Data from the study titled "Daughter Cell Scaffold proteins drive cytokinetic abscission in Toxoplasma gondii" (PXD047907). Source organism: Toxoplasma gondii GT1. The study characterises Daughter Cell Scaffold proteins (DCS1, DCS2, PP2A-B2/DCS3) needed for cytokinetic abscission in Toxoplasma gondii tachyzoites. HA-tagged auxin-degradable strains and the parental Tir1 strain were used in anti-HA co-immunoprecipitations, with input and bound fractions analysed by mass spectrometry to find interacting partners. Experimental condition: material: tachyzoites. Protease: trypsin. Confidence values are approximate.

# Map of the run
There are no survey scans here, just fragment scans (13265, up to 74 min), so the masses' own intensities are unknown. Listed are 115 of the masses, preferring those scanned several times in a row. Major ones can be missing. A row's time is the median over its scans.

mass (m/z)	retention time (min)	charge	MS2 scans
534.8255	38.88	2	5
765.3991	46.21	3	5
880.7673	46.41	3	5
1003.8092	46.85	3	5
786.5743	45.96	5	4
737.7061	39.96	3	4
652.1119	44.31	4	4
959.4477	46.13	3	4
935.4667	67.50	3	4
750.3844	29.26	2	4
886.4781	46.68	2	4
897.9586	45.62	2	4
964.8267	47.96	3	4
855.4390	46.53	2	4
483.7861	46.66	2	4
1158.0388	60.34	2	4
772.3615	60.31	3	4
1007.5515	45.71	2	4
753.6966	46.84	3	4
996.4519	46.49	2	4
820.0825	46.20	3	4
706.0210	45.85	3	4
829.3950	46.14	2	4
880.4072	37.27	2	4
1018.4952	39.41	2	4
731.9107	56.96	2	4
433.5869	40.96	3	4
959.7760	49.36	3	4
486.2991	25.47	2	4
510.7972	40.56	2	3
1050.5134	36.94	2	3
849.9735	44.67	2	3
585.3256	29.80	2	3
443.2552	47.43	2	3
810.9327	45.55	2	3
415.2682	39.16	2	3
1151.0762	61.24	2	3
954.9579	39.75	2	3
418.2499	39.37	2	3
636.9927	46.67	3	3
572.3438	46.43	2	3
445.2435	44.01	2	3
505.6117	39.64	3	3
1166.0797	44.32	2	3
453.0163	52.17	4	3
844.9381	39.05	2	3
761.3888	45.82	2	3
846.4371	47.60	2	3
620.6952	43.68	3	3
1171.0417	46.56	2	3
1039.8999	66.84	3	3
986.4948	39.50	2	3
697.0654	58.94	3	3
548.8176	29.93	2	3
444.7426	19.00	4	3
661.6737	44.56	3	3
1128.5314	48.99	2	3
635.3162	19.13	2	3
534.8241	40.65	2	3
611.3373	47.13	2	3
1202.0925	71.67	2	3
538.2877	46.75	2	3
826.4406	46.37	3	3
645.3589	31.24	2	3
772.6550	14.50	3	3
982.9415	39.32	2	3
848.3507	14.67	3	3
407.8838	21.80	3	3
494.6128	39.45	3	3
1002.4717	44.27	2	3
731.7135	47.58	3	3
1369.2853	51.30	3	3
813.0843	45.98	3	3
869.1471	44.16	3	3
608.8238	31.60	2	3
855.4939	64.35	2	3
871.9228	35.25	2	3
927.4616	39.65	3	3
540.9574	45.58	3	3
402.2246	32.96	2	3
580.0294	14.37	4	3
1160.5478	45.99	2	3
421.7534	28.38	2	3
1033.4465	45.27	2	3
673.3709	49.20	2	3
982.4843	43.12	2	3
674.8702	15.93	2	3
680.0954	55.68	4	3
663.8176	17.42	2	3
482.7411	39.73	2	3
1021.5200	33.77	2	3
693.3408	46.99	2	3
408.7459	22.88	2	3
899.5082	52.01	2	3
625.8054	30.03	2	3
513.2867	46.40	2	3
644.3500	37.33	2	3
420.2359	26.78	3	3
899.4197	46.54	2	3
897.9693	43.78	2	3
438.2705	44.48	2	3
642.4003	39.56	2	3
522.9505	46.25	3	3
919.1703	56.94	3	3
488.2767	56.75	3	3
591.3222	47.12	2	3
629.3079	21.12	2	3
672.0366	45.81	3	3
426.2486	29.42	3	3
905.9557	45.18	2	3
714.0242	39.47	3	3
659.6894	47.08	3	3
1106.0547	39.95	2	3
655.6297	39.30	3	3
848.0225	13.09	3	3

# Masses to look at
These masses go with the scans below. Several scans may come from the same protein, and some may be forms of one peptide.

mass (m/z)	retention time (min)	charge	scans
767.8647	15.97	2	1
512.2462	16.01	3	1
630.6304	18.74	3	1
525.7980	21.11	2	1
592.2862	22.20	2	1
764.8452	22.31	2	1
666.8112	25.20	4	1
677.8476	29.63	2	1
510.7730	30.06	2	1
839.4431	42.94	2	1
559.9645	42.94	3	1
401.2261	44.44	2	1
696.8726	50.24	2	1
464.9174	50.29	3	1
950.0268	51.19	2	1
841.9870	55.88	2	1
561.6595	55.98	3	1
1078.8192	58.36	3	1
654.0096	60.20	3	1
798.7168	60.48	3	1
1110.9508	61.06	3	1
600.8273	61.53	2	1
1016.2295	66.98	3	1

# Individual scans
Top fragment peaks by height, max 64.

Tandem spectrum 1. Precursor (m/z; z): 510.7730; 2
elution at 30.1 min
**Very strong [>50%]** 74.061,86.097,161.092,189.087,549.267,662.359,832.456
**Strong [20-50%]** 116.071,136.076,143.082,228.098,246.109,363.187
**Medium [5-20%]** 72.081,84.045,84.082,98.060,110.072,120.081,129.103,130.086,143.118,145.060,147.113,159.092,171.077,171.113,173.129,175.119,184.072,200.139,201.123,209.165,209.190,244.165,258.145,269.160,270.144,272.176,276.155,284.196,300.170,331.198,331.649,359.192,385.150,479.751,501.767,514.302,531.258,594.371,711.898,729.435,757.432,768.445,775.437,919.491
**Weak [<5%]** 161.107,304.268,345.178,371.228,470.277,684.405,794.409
Sequences that fit: {"TSGIIWSEK": 0.99}
Labelled peaks:
a1+: 74.061
immonium E-H2O: 84.045
immonium K-NH3: 84.082
immonium L/I: 86.097
y1-H2O+: 129.103
y1-NH3+: 130.086
GI-CO internal: 143.118
SG internal: 145.060
y1+: 147.113
immonium W: 159.092
a2+: 161.092
b2-H2O+: 171.077
GI internal: 171.113
b2+: 189.087
b3-H2O+: 228.098
b3+: 246.109
y2-H2O+: 258.145
IW-CO internal: 272.176
y2+: 276.155
GII internal: 284.196
IW internal: 300.170
a4+: 331.198
y3-H2O+: 345.178
b4+: 359.192
y3+: 363.187
SGII internal: 371.228
GIIW internal: 470.277
prec-H2O++: 501.767
y4-H2O+: 531.258
y4+: 549.267
y5+: 662.359
y6-H2O+: 757.432
y6+: 775.437
y7+: 832.456
y8+: 919.491

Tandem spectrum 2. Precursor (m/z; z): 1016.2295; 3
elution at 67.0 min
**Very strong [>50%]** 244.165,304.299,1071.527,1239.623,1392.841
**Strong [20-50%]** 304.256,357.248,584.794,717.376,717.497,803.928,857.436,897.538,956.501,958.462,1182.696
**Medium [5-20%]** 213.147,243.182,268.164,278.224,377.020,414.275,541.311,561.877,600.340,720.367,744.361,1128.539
Sequences that fit: {"IPIFEEQVDPAVTSQPLTALLEQLGIPK": 0.85}
Labelled peaks:
y2+: 244.165
PAV internal: 268.164
y3+: 357.248
y4+: 414.275
b5+: 600.340
b7+: 857.436
y8+: 897.538
b8+: 956.501
b9+: 1071.527
y11+: 1182.696
b11+: 1239.623
y13+: 1392.841

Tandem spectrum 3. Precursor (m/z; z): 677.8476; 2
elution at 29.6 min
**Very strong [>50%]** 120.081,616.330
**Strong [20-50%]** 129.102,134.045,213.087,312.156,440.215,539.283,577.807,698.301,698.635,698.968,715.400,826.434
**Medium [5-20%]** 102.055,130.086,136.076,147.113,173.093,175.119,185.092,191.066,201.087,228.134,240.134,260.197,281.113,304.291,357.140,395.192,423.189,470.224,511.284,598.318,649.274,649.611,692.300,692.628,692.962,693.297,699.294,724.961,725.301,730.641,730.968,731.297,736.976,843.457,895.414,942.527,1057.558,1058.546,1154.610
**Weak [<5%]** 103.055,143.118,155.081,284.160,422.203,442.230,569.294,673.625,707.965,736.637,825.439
Sequences that fit: {"AEPDVQVPSGDIK": 0.99}
Labelled peaks:
immonium E: 102.055
y1-H2O+: 129.102
y1-NH3+: 130.086
y1+: 147.113
a2+: 173.093
b2+: 201.087
y2+: 260.197
VPS internal: 284.160
PDV internal: 312.156
PSGD internal: 357.140
PDVQ internal: 440.215
DVQV internal: 442.230
PSGDI internal: 470.224
PDVQV internal: 539.283
y11-NH3++: 569.294
y11++: 577.807
y6-H2O+: 598.318
y6+: 616.330
y7+: 715.400
y8-NH3+: 826.434
y8+: 843.457
y9+: 942.527
y10+: 1057.558
y11+: 1154.610

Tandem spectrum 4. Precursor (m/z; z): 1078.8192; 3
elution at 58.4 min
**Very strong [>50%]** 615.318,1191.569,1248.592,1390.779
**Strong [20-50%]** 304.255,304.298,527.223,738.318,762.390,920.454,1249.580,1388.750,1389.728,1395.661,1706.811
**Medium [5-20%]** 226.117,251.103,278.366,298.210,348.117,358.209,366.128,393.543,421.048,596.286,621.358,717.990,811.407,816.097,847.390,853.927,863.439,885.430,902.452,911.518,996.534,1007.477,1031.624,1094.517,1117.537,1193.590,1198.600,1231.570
Sequences that fit: {"DYSYFDPNPGAWDPTLFGPSSGTFPQNTR": 0.90}
Labelled peaks:
PQ internal: 226.117
a2+: 251.103
b3-H2O+: 348.117
b3+: 366.128
PGAWD internal: 527.223
y11++: 596.286
y5+: 615.318
y6+: 762.390
y16++: 853.927
y7+: 863.439
y8-H2O+: 902.452
y8+: 920.454
y9+: 1007.477
y10+: 1094.517
y11+: 1191.569
y12-NH3+: 1231.570
y12+: 1248.592
y13+: 1395.661

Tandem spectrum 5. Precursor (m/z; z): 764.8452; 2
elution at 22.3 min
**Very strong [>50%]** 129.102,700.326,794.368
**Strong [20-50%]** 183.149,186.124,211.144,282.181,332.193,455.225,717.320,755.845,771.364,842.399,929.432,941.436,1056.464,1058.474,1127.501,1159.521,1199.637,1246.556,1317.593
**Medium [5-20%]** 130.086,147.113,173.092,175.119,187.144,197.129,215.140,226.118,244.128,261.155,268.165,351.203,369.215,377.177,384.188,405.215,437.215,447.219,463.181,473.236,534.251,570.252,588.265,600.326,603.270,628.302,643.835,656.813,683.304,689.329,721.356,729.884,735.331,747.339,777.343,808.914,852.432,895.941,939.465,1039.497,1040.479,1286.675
Sequences that fit: {"ESGKADFPYSDANK": 0.99}
Labelled peaks:
y1-H2O+: 129.102
y1-NH3+: 130.086
y1+: 147.113
GK internal: 186.124
y2-NH3+: 244.128
y2+: 261.155
y3+: 332.193
b4-H2O+: 384.188
y4+: 447.219
b5-H2O+: 455.225
PYSD internal: 463.181
b5+: 473.236
y5+: 534.251
b6-H2O+: 570.252
b6+: 588.265
y11++: 628.302
y12++: 656.813
y13++: 700.326
b7-H2O+: 717.320
b7+: 735.331
prec-H2O++: 755.845
y7-NH3+: 777.343
y7+: 794.368
y8+: 941.436
y9+: 1056.464
y10+: 1127.501

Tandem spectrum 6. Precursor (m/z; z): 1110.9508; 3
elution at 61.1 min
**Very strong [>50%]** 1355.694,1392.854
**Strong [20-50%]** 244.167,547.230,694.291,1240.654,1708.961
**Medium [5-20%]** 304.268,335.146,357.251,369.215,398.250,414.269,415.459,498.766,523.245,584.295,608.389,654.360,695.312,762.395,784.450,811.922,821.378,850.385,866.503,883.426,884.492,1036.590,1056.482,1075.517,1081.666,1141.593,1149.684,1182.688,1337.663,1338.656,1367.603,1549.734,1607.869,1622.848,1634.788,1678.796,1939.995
Against scan 2, this peptide measures about 284.16 Da heavier. Recurring here: scan 2's y2+, y3+, y4+, y11+ and y13+. Shifted by that mass: that scan's b5+ to 884.492 (b7+ here), b7+ to 1141.593 (b9+ here), b8+ to 1240.654 (b10+ here), b9+ to 1355.694 (b11+ here).
Sequences that fit: {"QRIPIFEEQVDPAVTSQPLTALLEQLGIPK": 0.99}
Labelled peaks:
y2+: 244.167
y3+: 357.251
b3+: 398.250
y4+: 414.269
b8-NH3++: 498.766
b5+: 608.389
b13++: 762.395
y7+: 784.450
b14++: 811.922
b7-H2O+: 866.503
b7+: 884.492
y10+: 1081.666
b9+: 1141.593
y11+: 1182.688
b10+: 1240.654
b11-H2O+: 1337.663
b11-NH3+: 1338.656
b11+: 1355.694
y13+: 1392.854
b14+: 1622.848
y16+: 1708.961

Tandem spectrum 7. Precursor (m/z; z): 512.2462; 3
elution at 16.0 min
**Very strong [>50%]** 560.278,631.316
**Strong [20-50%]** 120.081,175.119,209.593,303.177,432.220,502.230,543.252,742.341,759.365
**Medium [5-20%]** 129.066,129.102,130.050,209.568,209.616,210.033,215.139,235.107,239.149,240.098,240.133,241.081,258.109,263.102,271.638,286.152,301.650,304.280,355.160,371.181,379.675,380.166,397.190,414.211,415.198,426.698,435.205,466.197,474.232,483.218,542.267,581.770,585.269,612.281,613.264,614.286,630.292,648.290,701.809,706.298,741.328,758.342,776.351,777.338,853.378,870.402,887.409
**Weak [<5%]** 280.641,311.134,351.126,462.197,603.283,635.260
Sequences that fit: {"QKDFEQQAQEQR": 0.99}
Labelled peaks:
b2-H2O++: 120.081
y1+: 175.119
DF-CO internal: 235.107
b2-H2O+: 239.149
EQ-H2O internal: 240.098
b2-NH3+: 240.133
EQ internal: 258.109
DF internal: 263.102
y4-H2O++: 271.638
y4++: 280.641
y2-NH3+: 286.152
y2+: 303.177
b3-NH3+: 355.160
y6-H2O++: 371.181
b6-H2O++: 379.675
b6-NH3++: 380.166
y3-H2O+: 414.211
y3-NH3+: 415.198
y3+: 432.220
b4-NH3+: 502.230
y4-H2O+: 542.267
y4-NH3+: 543.252
y4+: 560.278
y5-NH3+: 614.286
b5-H2O+: 630.292
y5+: 631.316
b5+: 648.290
y6-NH3+: 742.341
b6-H2O+: 758.342
y6+: 759.365
b6+: 776.351
y7-NH3+: 870.402

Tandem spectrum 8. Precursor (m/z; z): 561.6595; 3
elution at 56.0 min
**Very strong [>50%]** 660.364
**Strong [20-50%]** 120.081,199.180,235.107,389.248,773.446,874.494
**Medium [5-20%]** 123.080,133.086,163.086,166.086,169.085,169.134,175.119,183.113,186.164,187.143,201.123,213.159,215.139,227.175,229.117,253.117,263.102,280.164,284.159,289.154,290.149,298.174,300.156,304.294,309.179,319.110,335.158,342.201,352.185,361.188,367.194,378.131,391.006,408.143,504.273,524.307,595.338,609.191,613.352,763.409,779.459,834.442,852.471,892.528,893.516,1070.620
Sequences that fit: {"LLDLASPVTIVGDLTR": 0.98}
Labelled peaks:
y1+: 175.119
VT-H2O internal: 183.113
TI-CO internal: 187.143
a2+: 199.180
VT internal: 201.123
IV internal: 213.159
TI internal: 215.139
b2+: 227.175
LD internal: 229.117
PVT-H2O internal: 280.164
SPV internal: 284.159
PVT internal: 298.174
DLA internal: 300.156
b3+: 342.201
y3+: 389.248
y4+: 504.273
b6-H2O+: 595.338
b6+: 613.352
y6+: 660.364
y7+: 773.446
y8+: 874.494
y10+: 1070.620

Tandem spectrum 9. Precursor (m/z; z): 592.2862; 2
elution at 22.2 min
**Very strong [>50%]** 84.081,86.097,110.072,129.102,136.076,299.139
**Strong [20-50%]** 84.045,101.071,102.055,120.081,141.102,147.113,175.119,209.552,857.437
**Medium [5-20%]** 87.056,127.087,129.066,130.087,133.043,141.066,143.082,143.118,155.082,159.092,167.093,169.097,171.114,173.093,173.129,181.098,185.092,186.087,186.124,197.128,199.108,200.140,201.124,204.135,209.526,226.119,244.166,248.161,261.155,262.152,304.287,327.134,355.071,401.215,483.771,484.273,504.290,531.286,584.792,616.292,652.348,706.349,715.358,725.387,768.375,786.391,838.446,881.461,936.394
Sequences that fit: {"YYAAVEENPK": 0.99}
Labelled peaks:
immonium E-H2O: 84.045
immonium K-NH3: 84.081
immonium N: 87.056
immonium E: 102.055
y1-H2O+: 129.102
y1-NH3+: 130.087
immonium Y: 136.076
y1+: 147.113
y2+: 244.166
a2+: 299.139
b2+: 327.134
y5+: 616.292
y6+: 715.358
y7+: 786.391
y8+: 857.437

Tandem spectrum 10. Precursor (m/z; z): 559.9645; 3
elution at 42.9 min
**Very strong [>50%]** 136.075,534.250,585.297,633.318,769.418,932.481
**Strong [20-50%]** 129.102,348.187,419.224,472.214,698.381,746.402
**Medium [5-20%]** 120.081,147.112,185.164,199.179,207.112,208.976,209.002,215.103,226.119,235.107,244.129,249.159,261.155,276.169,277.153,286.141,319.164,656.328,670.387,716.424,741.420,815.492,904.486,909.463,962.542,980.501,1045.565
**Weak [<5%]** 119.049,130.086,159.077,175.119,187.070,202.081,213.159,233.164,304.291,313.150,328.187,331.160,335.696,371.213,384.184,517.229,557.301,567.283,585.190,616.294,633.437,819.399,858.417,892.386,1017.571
Sequences that fit: {"ERADLIAYLVDASNK": 0.99}
Labelled peaks:
y1-H2O+: 129.102
y1-NH3+: 130.086
immonium Y: 136.075
y1+: 147.112
AS internal: 159.077
LV-CO internal: 185.164
AD internal: 187.070
SN internal: 202.081
AY-CO internal: 207.112
LV internal: 213.159
VD internal: 215.103
AY internal: 235.107
y2-NH3+: 244.129
YL-CO internal: 249.159
y2+: 261.155
YL internal: 277.153
VDA internal: 286.141
LVD internal: 328.187
y3-NH3+: 331.160
y3+: 348.187
y4+: 419.224
b4+: 472.214
y5-NH3+: 517.229
y5+: 534.250
a5+: 557.301
b5-H2O+: 567.283
b5+: 585.297
y6-NH3+: 616.294
y6+: 633.318
a6+: 670.387
b6+: 698.381
a7+: 741.420
y7+: 746.402
b7+: 769.418
a8+: 904.486
y8+: 909.463
b8+: 932.481
y9+: 980.501
a9+: 1017.571
b9+: 1045.565

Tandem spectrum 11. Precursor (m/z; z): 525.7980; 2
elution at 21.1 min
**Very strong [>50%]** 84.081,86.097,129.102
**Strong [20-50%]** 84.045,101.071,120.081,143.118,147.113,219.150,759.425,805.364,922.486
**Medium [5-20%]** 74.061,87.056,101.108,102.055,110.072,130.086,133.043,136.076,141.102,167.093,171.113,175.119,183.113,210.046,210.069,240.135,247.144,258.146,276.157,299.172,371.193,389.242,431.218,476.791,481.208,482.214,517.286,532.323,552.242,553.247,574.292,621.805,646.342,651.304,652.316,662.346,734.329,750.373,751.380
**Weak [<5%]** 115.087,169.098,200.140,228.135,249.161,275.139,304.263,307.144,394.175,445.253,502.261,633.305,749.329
Sequences that fit: {"KYLEQLEK": 0.99}
Labelled peaks:
immonium E-H2O: 84.045
immonium K-NH3: 84.081
immonium L/I: 86.097
immonium Q: 101.071
a1+: 101.108
immonium E: 102.055
y1-H2O+: 129.102
y1-NH3+: 130.086
immonium Y: 136.076
y1+: 147.113
y2-H2O+: 258.146
b2-NH3+: 275.139
y2+: 276.157
LEQ internal: 371.193
y3+: 389.242
prec-NH3++: 517.286
y5+: 646.342
b5+: 662.346
y6+: 759.425
y7+: 922.486

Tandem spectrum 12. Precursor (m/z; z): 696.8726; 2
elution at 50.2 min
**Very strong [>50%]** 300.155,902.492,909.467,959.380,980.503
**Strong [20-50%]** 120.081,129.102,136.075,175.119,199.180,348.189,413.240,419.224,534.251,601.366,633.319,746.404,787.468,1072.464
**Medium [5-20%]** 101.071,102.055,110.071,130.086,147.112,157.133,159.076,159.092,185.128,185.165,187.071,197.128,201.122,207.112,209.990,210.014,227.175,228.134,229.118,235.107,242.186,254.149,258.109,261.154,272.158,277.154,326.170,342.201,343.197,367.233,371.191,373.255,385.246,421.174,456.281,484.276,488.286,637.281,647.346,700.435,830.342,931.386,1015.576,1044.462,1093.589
Relative to scan 10, the neutral mass is about 285.14 Da lighter. Recurring here: that scan's y2+, y3+, y4+, y5+, y6+, y7+, y8+ and y9+. Shifted by that mass: scan 10's b4+ to 187.071 (b2+ here), b5+ to 300.155 (b3+ here), b6+ to 413.240 (b4+ here), b7+ to 484.276 (b5+ here).
Sequences that fit: {"ADLIAYLVDASNK": 0.99}
Labelled peaks:
y1-H2O+: 129.102
y1-NH3+: 130.086
immonium Y: 136.075
y1+: 147.112
IA-CO internal: 157.133
a2+: 159.076
IA internal: 185.128
b2+: 187.071
LI-CO internal: 199.180
DL-CO internal: 201.122
AY-CO internal: 207.112
LI internal: 227.175
DL internal: 229.118
AY internal: 235.107
y2+: 261.154
a3+: 272.158
YL internal: 277.154
b3+: 300.155
DLI internal: 342.201
y3+: 348.189
a4+: 385.246
b4+: 413.240
y4+: 419.224
a5+: 456.281
b5+: 484.276
y5+: 534.251
y6+: 633.319
y7+: 746.404
y8+: 909.467
y9+: 980.503
y10+: 1093.589

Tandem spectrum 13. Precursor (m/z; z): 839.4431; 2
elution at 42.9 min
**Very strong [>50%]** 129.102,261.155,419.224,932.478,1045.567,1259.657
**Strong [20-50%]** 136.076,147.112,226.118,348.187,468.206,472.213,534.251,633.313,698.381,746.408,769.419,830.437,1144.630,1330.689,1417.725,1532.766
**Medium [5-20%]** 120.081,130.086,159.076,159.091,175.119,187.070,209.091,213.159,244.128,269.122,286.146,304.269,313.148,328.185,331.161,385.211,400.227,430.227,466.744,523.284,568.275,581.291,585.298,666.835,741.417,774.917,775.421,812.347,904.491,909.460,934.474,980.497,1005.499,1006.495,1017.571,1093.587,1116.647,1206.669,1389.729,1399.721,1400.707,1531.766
Same neutral mass as scan 10, in a different charge state and at about the same time. The peaks in common include scan 10's y2+, y3+, y4+, y5+, y6+, y7+, y8+ and y9+.
Sequences that fit: {"ERADLIAYLVDASNK": 0.99}
Labelled peaks:
y1-H2O+: 129.102
y1-NH3+: 130.086
immonium Y: 136.076
y1+: 147.112
AS internal: 159.076
AD internal: 187.070
LV internal: 213.159
y2-NH3+: 244.128
y2+: 261.155
b2-NH3+: 269.122
b2+: 286.146
LVD internal: 328.185
y3-NH3+: 331.161
y3+: 348.187
b7++: 385.211
y4+: 419.224
b8++: 466.744
b4+: 472.213
b9++: 523.284
y5+: 534.251
b5-NH3+: 568.275
b5+: 585.298
y6+: 633.313
b6+: 698.381
a7+: 741.417
y7+: 746.408
b7+: 769.419
y14++: 774.917
y14++ 13C: 775.421
prec-H2O++: 830.437
a8+: 904.491
y8+: 909.460
b8+: 932.478
y9+: 980.497
a9+: 1017.571
b9+: 1045.567
y10+: 1093.587
b10+: 1144.630
y11+: 1206.669
b11+: 1259.657
b12+: 1330.689
a13+: 1389.729
b13-H2O+: 1399.721
b13-NH3+: 1400.707
b13+: 1417.725
b14+: 1531.766

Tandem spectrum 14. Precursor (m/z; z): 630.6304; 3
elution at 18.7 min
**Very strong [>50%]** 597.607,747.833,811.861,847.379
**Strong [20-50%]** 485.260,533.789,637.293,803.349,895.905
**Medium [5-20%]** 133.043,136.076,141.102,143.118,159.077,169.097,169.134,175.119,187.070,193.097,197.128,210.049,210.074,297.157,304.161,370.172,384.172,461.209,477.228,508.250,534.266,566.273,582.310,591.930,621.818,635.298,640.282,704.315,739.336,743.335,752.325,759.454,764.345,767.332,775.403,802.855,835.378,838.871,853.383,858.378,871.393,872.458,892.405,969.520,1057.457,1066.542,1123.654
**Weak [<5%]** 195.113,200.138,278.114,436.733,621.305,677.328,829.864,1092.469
Sequences that fit: {"VPAQSQGRGEQDEGFER": 0.99}
Labelled peaks:
PA-CO internal: 141.102
GE-CO internal: 159.077
PA internal: 169.097
a2+: 169.134
y1+: 175.119
GE internal: 187.070
b2+: 197.128
PAQ internal: 297.157
y2+: 304.161
y4+: 508.250
y16+++: 597.607
y5+: 637.293
y11++: 640.282
y12++: 704.315
y13++: 747.833
y6+: 752.325
y14-H2O++: 802.855
y14-NH3++: 803.349
y14++: 811.861
y15-NH3++: 838.871
y15++: 847.379
b16++: 858.378
y16++: 895.905

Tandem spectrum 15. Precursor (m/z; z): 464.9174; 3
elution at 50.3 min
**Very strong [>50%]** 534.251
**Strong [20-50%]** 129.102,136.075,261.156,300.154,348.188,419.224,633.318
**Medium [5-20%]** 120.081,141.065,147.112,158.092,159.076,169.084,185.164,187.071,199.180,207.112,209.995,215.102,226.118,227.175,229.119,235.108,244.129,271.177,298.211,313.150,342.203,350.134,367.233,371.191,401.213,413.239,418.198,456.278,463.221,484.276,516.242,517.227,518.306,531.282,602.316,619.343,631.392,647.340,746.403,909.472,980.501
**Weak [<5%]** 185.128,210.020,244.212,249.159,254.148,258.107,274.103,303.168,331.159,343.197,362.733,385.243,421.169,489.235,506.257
The same neutral mass as scan 12, in a different charge state and at about the same time. Recurring here: scan 12's y2+, y3+, y4+, y5+, y6+, y7+, y8+ and y9+.
Sequences that fit: {"ADLIAYLVDASNK": 0.99}
Labelled peaks:
y1-H2O+: 129.102
immonium Y: 136.075
y1+: 147.112
a2+: 159.076
IA internal: 185.128
b2+: 187.071
LI-CO internal: 199.180
AY-CO internal: 207.112
VD internal: 215.102
LI internal: 227.175
DL internal: 229.119
AY internal: 235.108
y2-NH3+: 244.129
y2+: 261.156
DAS internal: 274.103
LIA internal: 298.211
b3+: 300.154
y3-NH3+: 331.159
DLI internal: 342.203
y3+: 348.188
a4+: 385.243
y4-H2O+: 401.213
b4+: 413.239
y4+: 419.224
a5+: 456.278
b5+: 484.276
y5-H2O+: 516.242
y5-NH3+: 517.227
y5+: 534.251
a6+: 619.343
y6+: 633.318
b6+: 647.340
y7+: 746.403
y8+: 909.472
y9+: 980.501

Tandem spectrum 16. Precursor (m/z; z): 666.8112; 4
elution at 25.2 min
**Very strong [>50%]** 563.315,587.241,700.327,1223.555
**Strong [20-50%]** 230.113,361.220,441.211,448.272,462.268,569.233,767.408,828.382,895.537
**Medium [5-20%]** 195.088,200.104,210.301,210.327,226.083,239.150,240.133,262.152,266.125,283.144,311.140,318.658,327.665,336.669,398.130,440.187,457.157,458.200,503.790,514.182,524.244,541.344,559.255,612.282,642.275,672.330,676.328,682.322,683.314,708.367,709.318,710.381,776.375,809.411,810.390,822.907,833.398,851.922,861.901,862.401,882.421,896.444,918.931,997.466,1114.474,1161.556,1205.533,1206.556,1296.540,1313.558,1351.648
Sequences that fit: {"EGRDEIQNGDAQKPEDDGFTTVSR": 0.99}
Labelled peaks:
AQ internal: 200.104
y2+: 262.152
y3+: 361.220
b4-H2O+: 440.187
PEDD internal: 457.157
b4+: 458.200
y4+: 462.268
PEDDG internal: 514.182
y5+: 563.315
b5-H2O+: 569.233
b5+: 587.241
y11++: 612.282
a6+: 672.330
y12++: 676.328
b6-H2O+: 682.322
b6+: 700.327
y6+: 710.381
y7+: 767.408
b7+: 828.382
y15++: 833.398
y16++: 861.901
y16++ 13C: 862.401
y8+: 882.421
y17++: 918.931
y9+: 997.466
b10+: 1114.474
y11-H2O+: 1205.533
y11+: 1223.555
b12-NH3+: 1296.540
b12+: 1313.558
y12+: 1351.648

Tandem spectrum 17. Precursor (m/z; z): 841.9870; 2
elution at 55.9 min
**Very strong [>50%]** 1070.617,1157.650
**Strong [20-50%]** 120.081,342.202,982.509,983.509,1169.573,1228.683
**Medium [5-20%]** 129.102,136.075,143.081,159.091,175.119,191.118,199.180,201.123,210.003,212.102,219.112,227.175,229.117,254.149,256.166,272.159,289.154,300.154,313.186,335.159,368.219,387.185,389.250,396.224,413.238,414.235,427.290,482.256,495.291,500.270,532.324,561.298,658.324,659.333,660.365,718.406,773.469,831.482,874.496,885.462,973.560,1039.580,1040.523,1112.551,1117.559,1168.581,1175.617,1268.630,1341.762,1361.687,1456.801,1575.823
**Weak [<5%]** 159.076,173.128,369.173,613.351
Same neutral mass as scan 8, at another charge and at about the same time. Recurring here: that scan's b2+, b3+, b6+, y1+, y3+, y6+, y8+ and y10+.
Sequences that fit: {"LLDLASPVTIVGDLTR": 0.99}
Labelled peaks:
AS internal: 159.076
VT-CO internal: 173.128
y1+: 175.119
a2+: 199.180
VT internal: 201.123
b2+: 227.175
LD internal: 229.117
LAS-H2O internal: 254.149
LAS internal: 272.159
DLA internal: 300.154
b3+: 342.202
DLAS internal: 387.185
y3+: 389.250
LDLA internal: 413.238
y5+: 561.298
b6+: 613.351
y6+: 660.365
y8+: 874.496
y9+: 973.560
y10+: 1070.617
y11+: 1157.650
y12+: 1228.683
y13+: 1341.762
y14+: 1456.801

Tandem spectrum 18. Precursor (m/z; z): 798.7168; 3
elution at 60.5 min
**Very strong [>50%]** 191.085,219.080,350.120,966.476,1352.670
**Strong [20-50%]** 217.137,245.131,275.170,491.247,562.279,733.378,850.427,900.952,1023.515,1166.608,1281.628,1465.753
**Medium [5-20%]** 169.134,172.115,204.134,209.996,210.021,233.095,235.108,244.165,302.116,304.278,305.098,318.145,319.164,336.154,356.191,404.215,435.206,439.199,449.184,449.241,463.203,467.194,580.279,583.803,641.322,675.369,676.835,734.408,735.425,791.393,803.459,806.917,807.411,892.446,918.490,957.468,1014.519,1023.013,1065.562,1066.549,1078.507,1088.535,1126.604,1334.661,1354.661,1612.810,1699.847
Sequences that fit: {"SMMIMTSFIADTFDKIASEAGK": 0.99}
Labelled peaks:
a2+: 191.085
y2+: 204.134
MI-CO internal: 217.137
b2+: 219.080
MT internal: 233.095
SF internal: 235.108
MI internal: 245.131
y3+: 275.170
TSF-H2O internal: 318.145
TSF internal: 336.154
b3+: 350.120
y4+: 404.215
a4+: 435.206
TSFI internal: 449.241
b4+: 463.203
MTSF internal: 467.194
y5+: 491.247
y6+: 562.279
y11++: 583.803
y12++: 641.322
y7+: 675.369
y13++: 676.835
y14++: 733.378
y8+: 803.459
y15++: 806.917
y15++ 13C: 807.411
y16++: 850.427
y17-NH3++: 892.446
y17++: 900.952
y9+: 918.490
y18-H2O++: 957.468
y18++: 966.476
y19++: 1023.013
y19++ 13C: 1023.515
y10+: 1065.562
y20++: 1088.535
y11+: 1166.608
y12+: 1281.628
y13-H2O+: 1334.661
y13+: 1352.670
y14+: 1465.753
y15+: 1612.810
y16+: 1699.847

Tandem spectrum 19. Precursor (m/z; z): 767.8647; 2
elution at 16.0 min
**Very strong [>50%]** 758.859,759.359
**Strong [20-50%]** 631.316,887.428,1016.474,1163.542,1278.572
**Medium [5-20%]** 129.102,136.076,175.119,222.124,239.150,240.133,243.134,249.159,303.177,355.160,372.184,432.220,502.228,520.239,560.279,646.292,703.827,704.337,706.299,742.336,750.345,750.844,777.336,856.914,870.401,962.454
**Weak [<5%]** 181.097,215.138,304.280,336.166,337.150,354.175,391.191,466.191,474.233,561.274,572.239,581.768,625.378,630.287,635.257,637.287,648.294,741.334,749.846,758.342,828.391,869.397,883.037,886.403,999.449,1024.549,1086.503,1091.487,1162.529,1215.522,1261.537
The same neutral mass as scan 7, in a different charge state and at about the same time. Shared peaks include scan 7's b5+, y1+, y2+, y3+, y4+ and y5+.
Sequences that fit: {"QKDFEQQAQEQR": 0.99}
Labelled peaks:
y1+: 175.119
b2-H2O+: 239.150
b2-NH3+: 240.133
y2+: 303.177
b3-H2O+: 354.175
b3-NH3+: 355.160
b3+: 372.184
y3+: 432.220
b4-NH3+: 502.228
KDFE internal: 520.239
y4+: 560.279
b5-H2O+: 630.287
y5+: 631.316
b5+: 648.294
y11++: 703.827
b6-H2O+: 758.342
prec-H2O++: 758.859
prec-H2O++ 13C: 759.359
y7-NH3+: 870.401
b7-H2O+: 886.403
y7+: 887.428
y8-NH3+: 999.449
y8+: 1016.474
y9+: 1163.542
b10-NH3+: 1215.522
y10-NH3+: 1261.537
y10+: 1278.572

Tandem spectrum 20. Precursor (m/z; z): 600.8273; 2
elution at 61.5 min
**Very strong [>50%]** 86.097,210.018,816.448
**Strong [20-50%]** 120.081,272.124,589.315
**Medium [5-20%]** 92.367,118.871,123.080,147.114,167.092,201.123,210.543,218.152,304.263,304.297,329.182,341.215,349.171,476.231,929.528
Sequences that fit: none found

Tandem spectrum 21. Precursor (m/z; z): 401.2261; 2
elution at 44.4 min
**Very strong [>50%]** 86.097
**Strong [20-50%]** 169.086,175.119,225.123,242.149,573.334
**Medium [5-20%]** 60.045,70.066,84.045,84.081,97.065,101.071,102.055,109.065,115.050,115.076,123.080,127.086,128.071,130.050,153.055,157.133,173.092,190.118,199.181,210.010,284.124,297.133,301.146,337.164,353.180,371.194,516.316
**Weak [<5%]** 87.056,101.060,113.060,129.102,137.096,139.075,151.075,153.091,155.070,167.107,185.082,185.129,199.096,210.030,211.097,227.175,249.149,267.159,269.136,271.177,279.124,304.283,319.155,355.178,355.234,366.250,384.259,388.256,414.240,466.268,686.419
Sequences that fit: {"DIGVELR": 0.95}
Labelled peaks:
immonium E-H2O: 84.045
immonium L/I: 86.097
immonium E: 102.055
y1+: 175.119
y2-NH3+: 271.177
y4+: 516.316
y5+: 573.334
y6+: 686.419

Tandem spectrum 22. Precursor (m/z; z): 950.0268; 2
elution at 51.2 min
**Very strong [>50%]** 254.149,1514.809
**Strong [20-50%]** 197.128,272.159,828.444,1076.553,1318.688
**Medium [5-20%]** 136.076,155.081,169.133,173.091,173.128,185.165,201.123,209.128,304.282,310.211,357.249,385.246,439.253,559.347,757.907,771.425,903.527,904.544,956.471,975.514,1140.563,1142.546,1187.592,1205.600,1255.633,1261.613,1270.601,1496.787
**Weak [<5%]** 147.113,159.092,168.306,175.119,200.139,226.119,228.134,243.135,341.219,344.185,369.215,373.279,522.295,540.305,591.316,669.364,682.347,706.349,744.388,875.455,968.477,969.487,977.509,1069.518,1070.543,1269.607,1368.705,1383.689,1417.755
Sequences that fit: {"ATVIPVIETFGPDGELLK": 0.99}
Labelled peaks:
y1+: 147.113
b2-H2O+: 155.081
PV-CO internal: 169.133
b2+: 173.091
TV-CO internal: 173.128
PV internal: 197.128
TV internal: 201.123
IE internal: 243.135
b3-H2O+: 254.149
b3+: 272.159
VIP internal: 310.211
a4+: 357.249
y3+: 373.279
b4+: 385.246
PVIE internal: 439.253
PVIET internal: 540.305
y5+: 559.347
y14++: 757.907
y7+: 771.425
y8+: 828.444
y9+: 975.514
y10+: 1076.553
y11-H2O+: 1187.592
y11+: 1205.600
y12+: 1318.688
y13+: 1417.755
y14-H2O+: 1496.787
y14+: 1514.809

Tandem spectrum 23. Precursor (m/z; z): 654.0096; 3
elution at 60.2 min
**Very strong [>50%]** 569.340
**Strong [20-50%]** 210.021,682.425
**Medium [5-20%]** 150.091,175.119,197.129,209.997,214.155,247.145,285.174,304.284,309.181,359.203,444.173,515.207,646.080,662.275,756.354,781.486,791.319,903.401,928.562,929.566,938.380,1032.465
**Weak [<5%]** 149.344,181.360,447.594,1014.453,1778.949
Sequences that fit: {"QIPWC[+57.0215]AFEFVIPLSPR": 0.99}
Labelled peaks:
y1+: 175.119
a2+: 214.155
FV internal: 247.145
y5++: 285.174
y3+: 359.203
PWC[+57.0215] internal: 444.173
PWC[+57.0215]A internal: 515.207
y5+: 569.340
PWC[+57.0215]AF internal: 662.275
y6+: 682.425
b6+: 756.354
y7+: 781.486
PWC[+57.0215]AFE internal: 791.319
y8+: 928.562
y8+ 13C: 929.566
b8-H2O+: 1014.453
b8+: 1032.465

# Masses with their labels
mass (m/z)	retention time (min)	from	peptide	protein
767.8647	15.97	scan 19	QKDFEQQAQEQR	Putative eukaryotic initiation factor-3 subunit 10 (S7WB14)
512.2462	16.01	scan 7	QKDFEQQAQEQR	Putative eukaryotic initiation factor-3 subunit 10 (S7WB14)
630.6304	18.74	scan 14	VPAQSQGRGEQDEGFER	Putative eukaryotic initiation factor-3 subunit 10 (S7WB14)
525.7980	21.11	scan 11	KYLEQLEK	Putative eukaryotic initiation factor-3 subunit 10 (S7WB14)
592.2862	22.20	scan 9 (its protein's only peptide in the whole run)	YYAAVEENPK	Uncharacterized protein (S7VSX5) (rests on one peptide)
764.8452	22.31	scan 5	ESGKADFPYSDANK	Putative cytochrome c (A0A125YIF4)
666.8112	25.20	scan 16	EGRDEIQNGDAQKPEDDGFTTVSR	Putative eukaryotic initiation factor-3 subunit 10 (S7WB14)
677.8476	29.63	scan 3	AEPDVQVPSGDIK	Putative cytochrome c (A0A125YIF4)
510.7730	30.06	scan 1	TSGIIWSEK	Putative cytochrome c (A0A125YIF4)
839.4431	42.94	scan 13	ERADLIAYLVDASNK	Putative cytochrome c (A0A125YIF4)
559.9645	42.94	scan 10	ERADLIAYLVDASNK	Putative cytochrome c (A0A125YIF4)
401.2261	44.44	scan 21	DIGVELR	Rhoptry neck protein RON8 (A0A125YNG1)
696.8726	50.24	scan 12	ADLIAYLVDASNK	Putative cytochrome c (A0A125YIF4)
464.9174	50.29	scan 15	ADLIAYLVDASNK	Putative cytochrome c (A0A125YIF4)
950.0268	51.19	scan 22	ATVIPVIETFGPDGELLK	Rhoptry neck protein RON8 (A0A125YNG1)
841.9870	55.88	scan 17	LLDLASPVTIVGDLTR	Rhoptry neck protein RON8 (A0A125YNG1)
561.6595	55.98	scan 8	LLDLASPVTIVGDLTR	Rhoptry neck protein RON8 (A0A125YNG1)
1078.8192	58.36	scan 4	DYSYFDPNPGAWDPTLFGPSSGTFPQNTR	Rhoptry neck protein RON8 (A0A125YNG1)
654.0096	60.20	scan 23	QIPWC[+57.0215]AFEFVIPLSPR	Rhoptry neck protein RON8 (A0A125YNG1)
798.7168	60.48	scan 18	SMMIMTSFIADTFDKIASEAGK	Histone H2B (A0A125YHE1)
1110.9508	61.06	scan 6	QRIPIFEEQVDPAVTSQPLTALLEQLGIPK	Rhoptry neck protein RON8 (A0A125YNG1)
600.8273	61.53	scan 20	unlabelled	-
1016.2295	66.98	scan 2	IPIFEEQVDPAVTSQPLTALLEQLGIPK	Rhoptry neck protein RON8 (A0A125YNG1)

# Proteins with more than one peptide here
- Scans 1, 3, 5, 10, 12, 13 and 15: 5 peptides of Putative cytochrome c (TGGT1_219750, A0A125YIF4). These scans cover residues 4-16, 51-73 and 101-115 of its 115 residues.
- Scans 2, 4, 6, 8, 17, 21, 22 and 23: 7 peptides of Rhoptry neck protein RON8 (TGGT1_306060, A0A125YNG1). These scans cover residues 292-307, 571-586, 676-693, 1237-1243, 1770-1798 and 2872-2901 of its 2980 residues.
- Scans 7, 11, 14, 16 and 19: 4 peptides of Putative eukaryotic initiation factor-3 subunit 10 (TGGT1_201680, S7WB14). These scans cover residues 808-819, 860-867, 953-969 and 1006-1029 of its 1031 residues.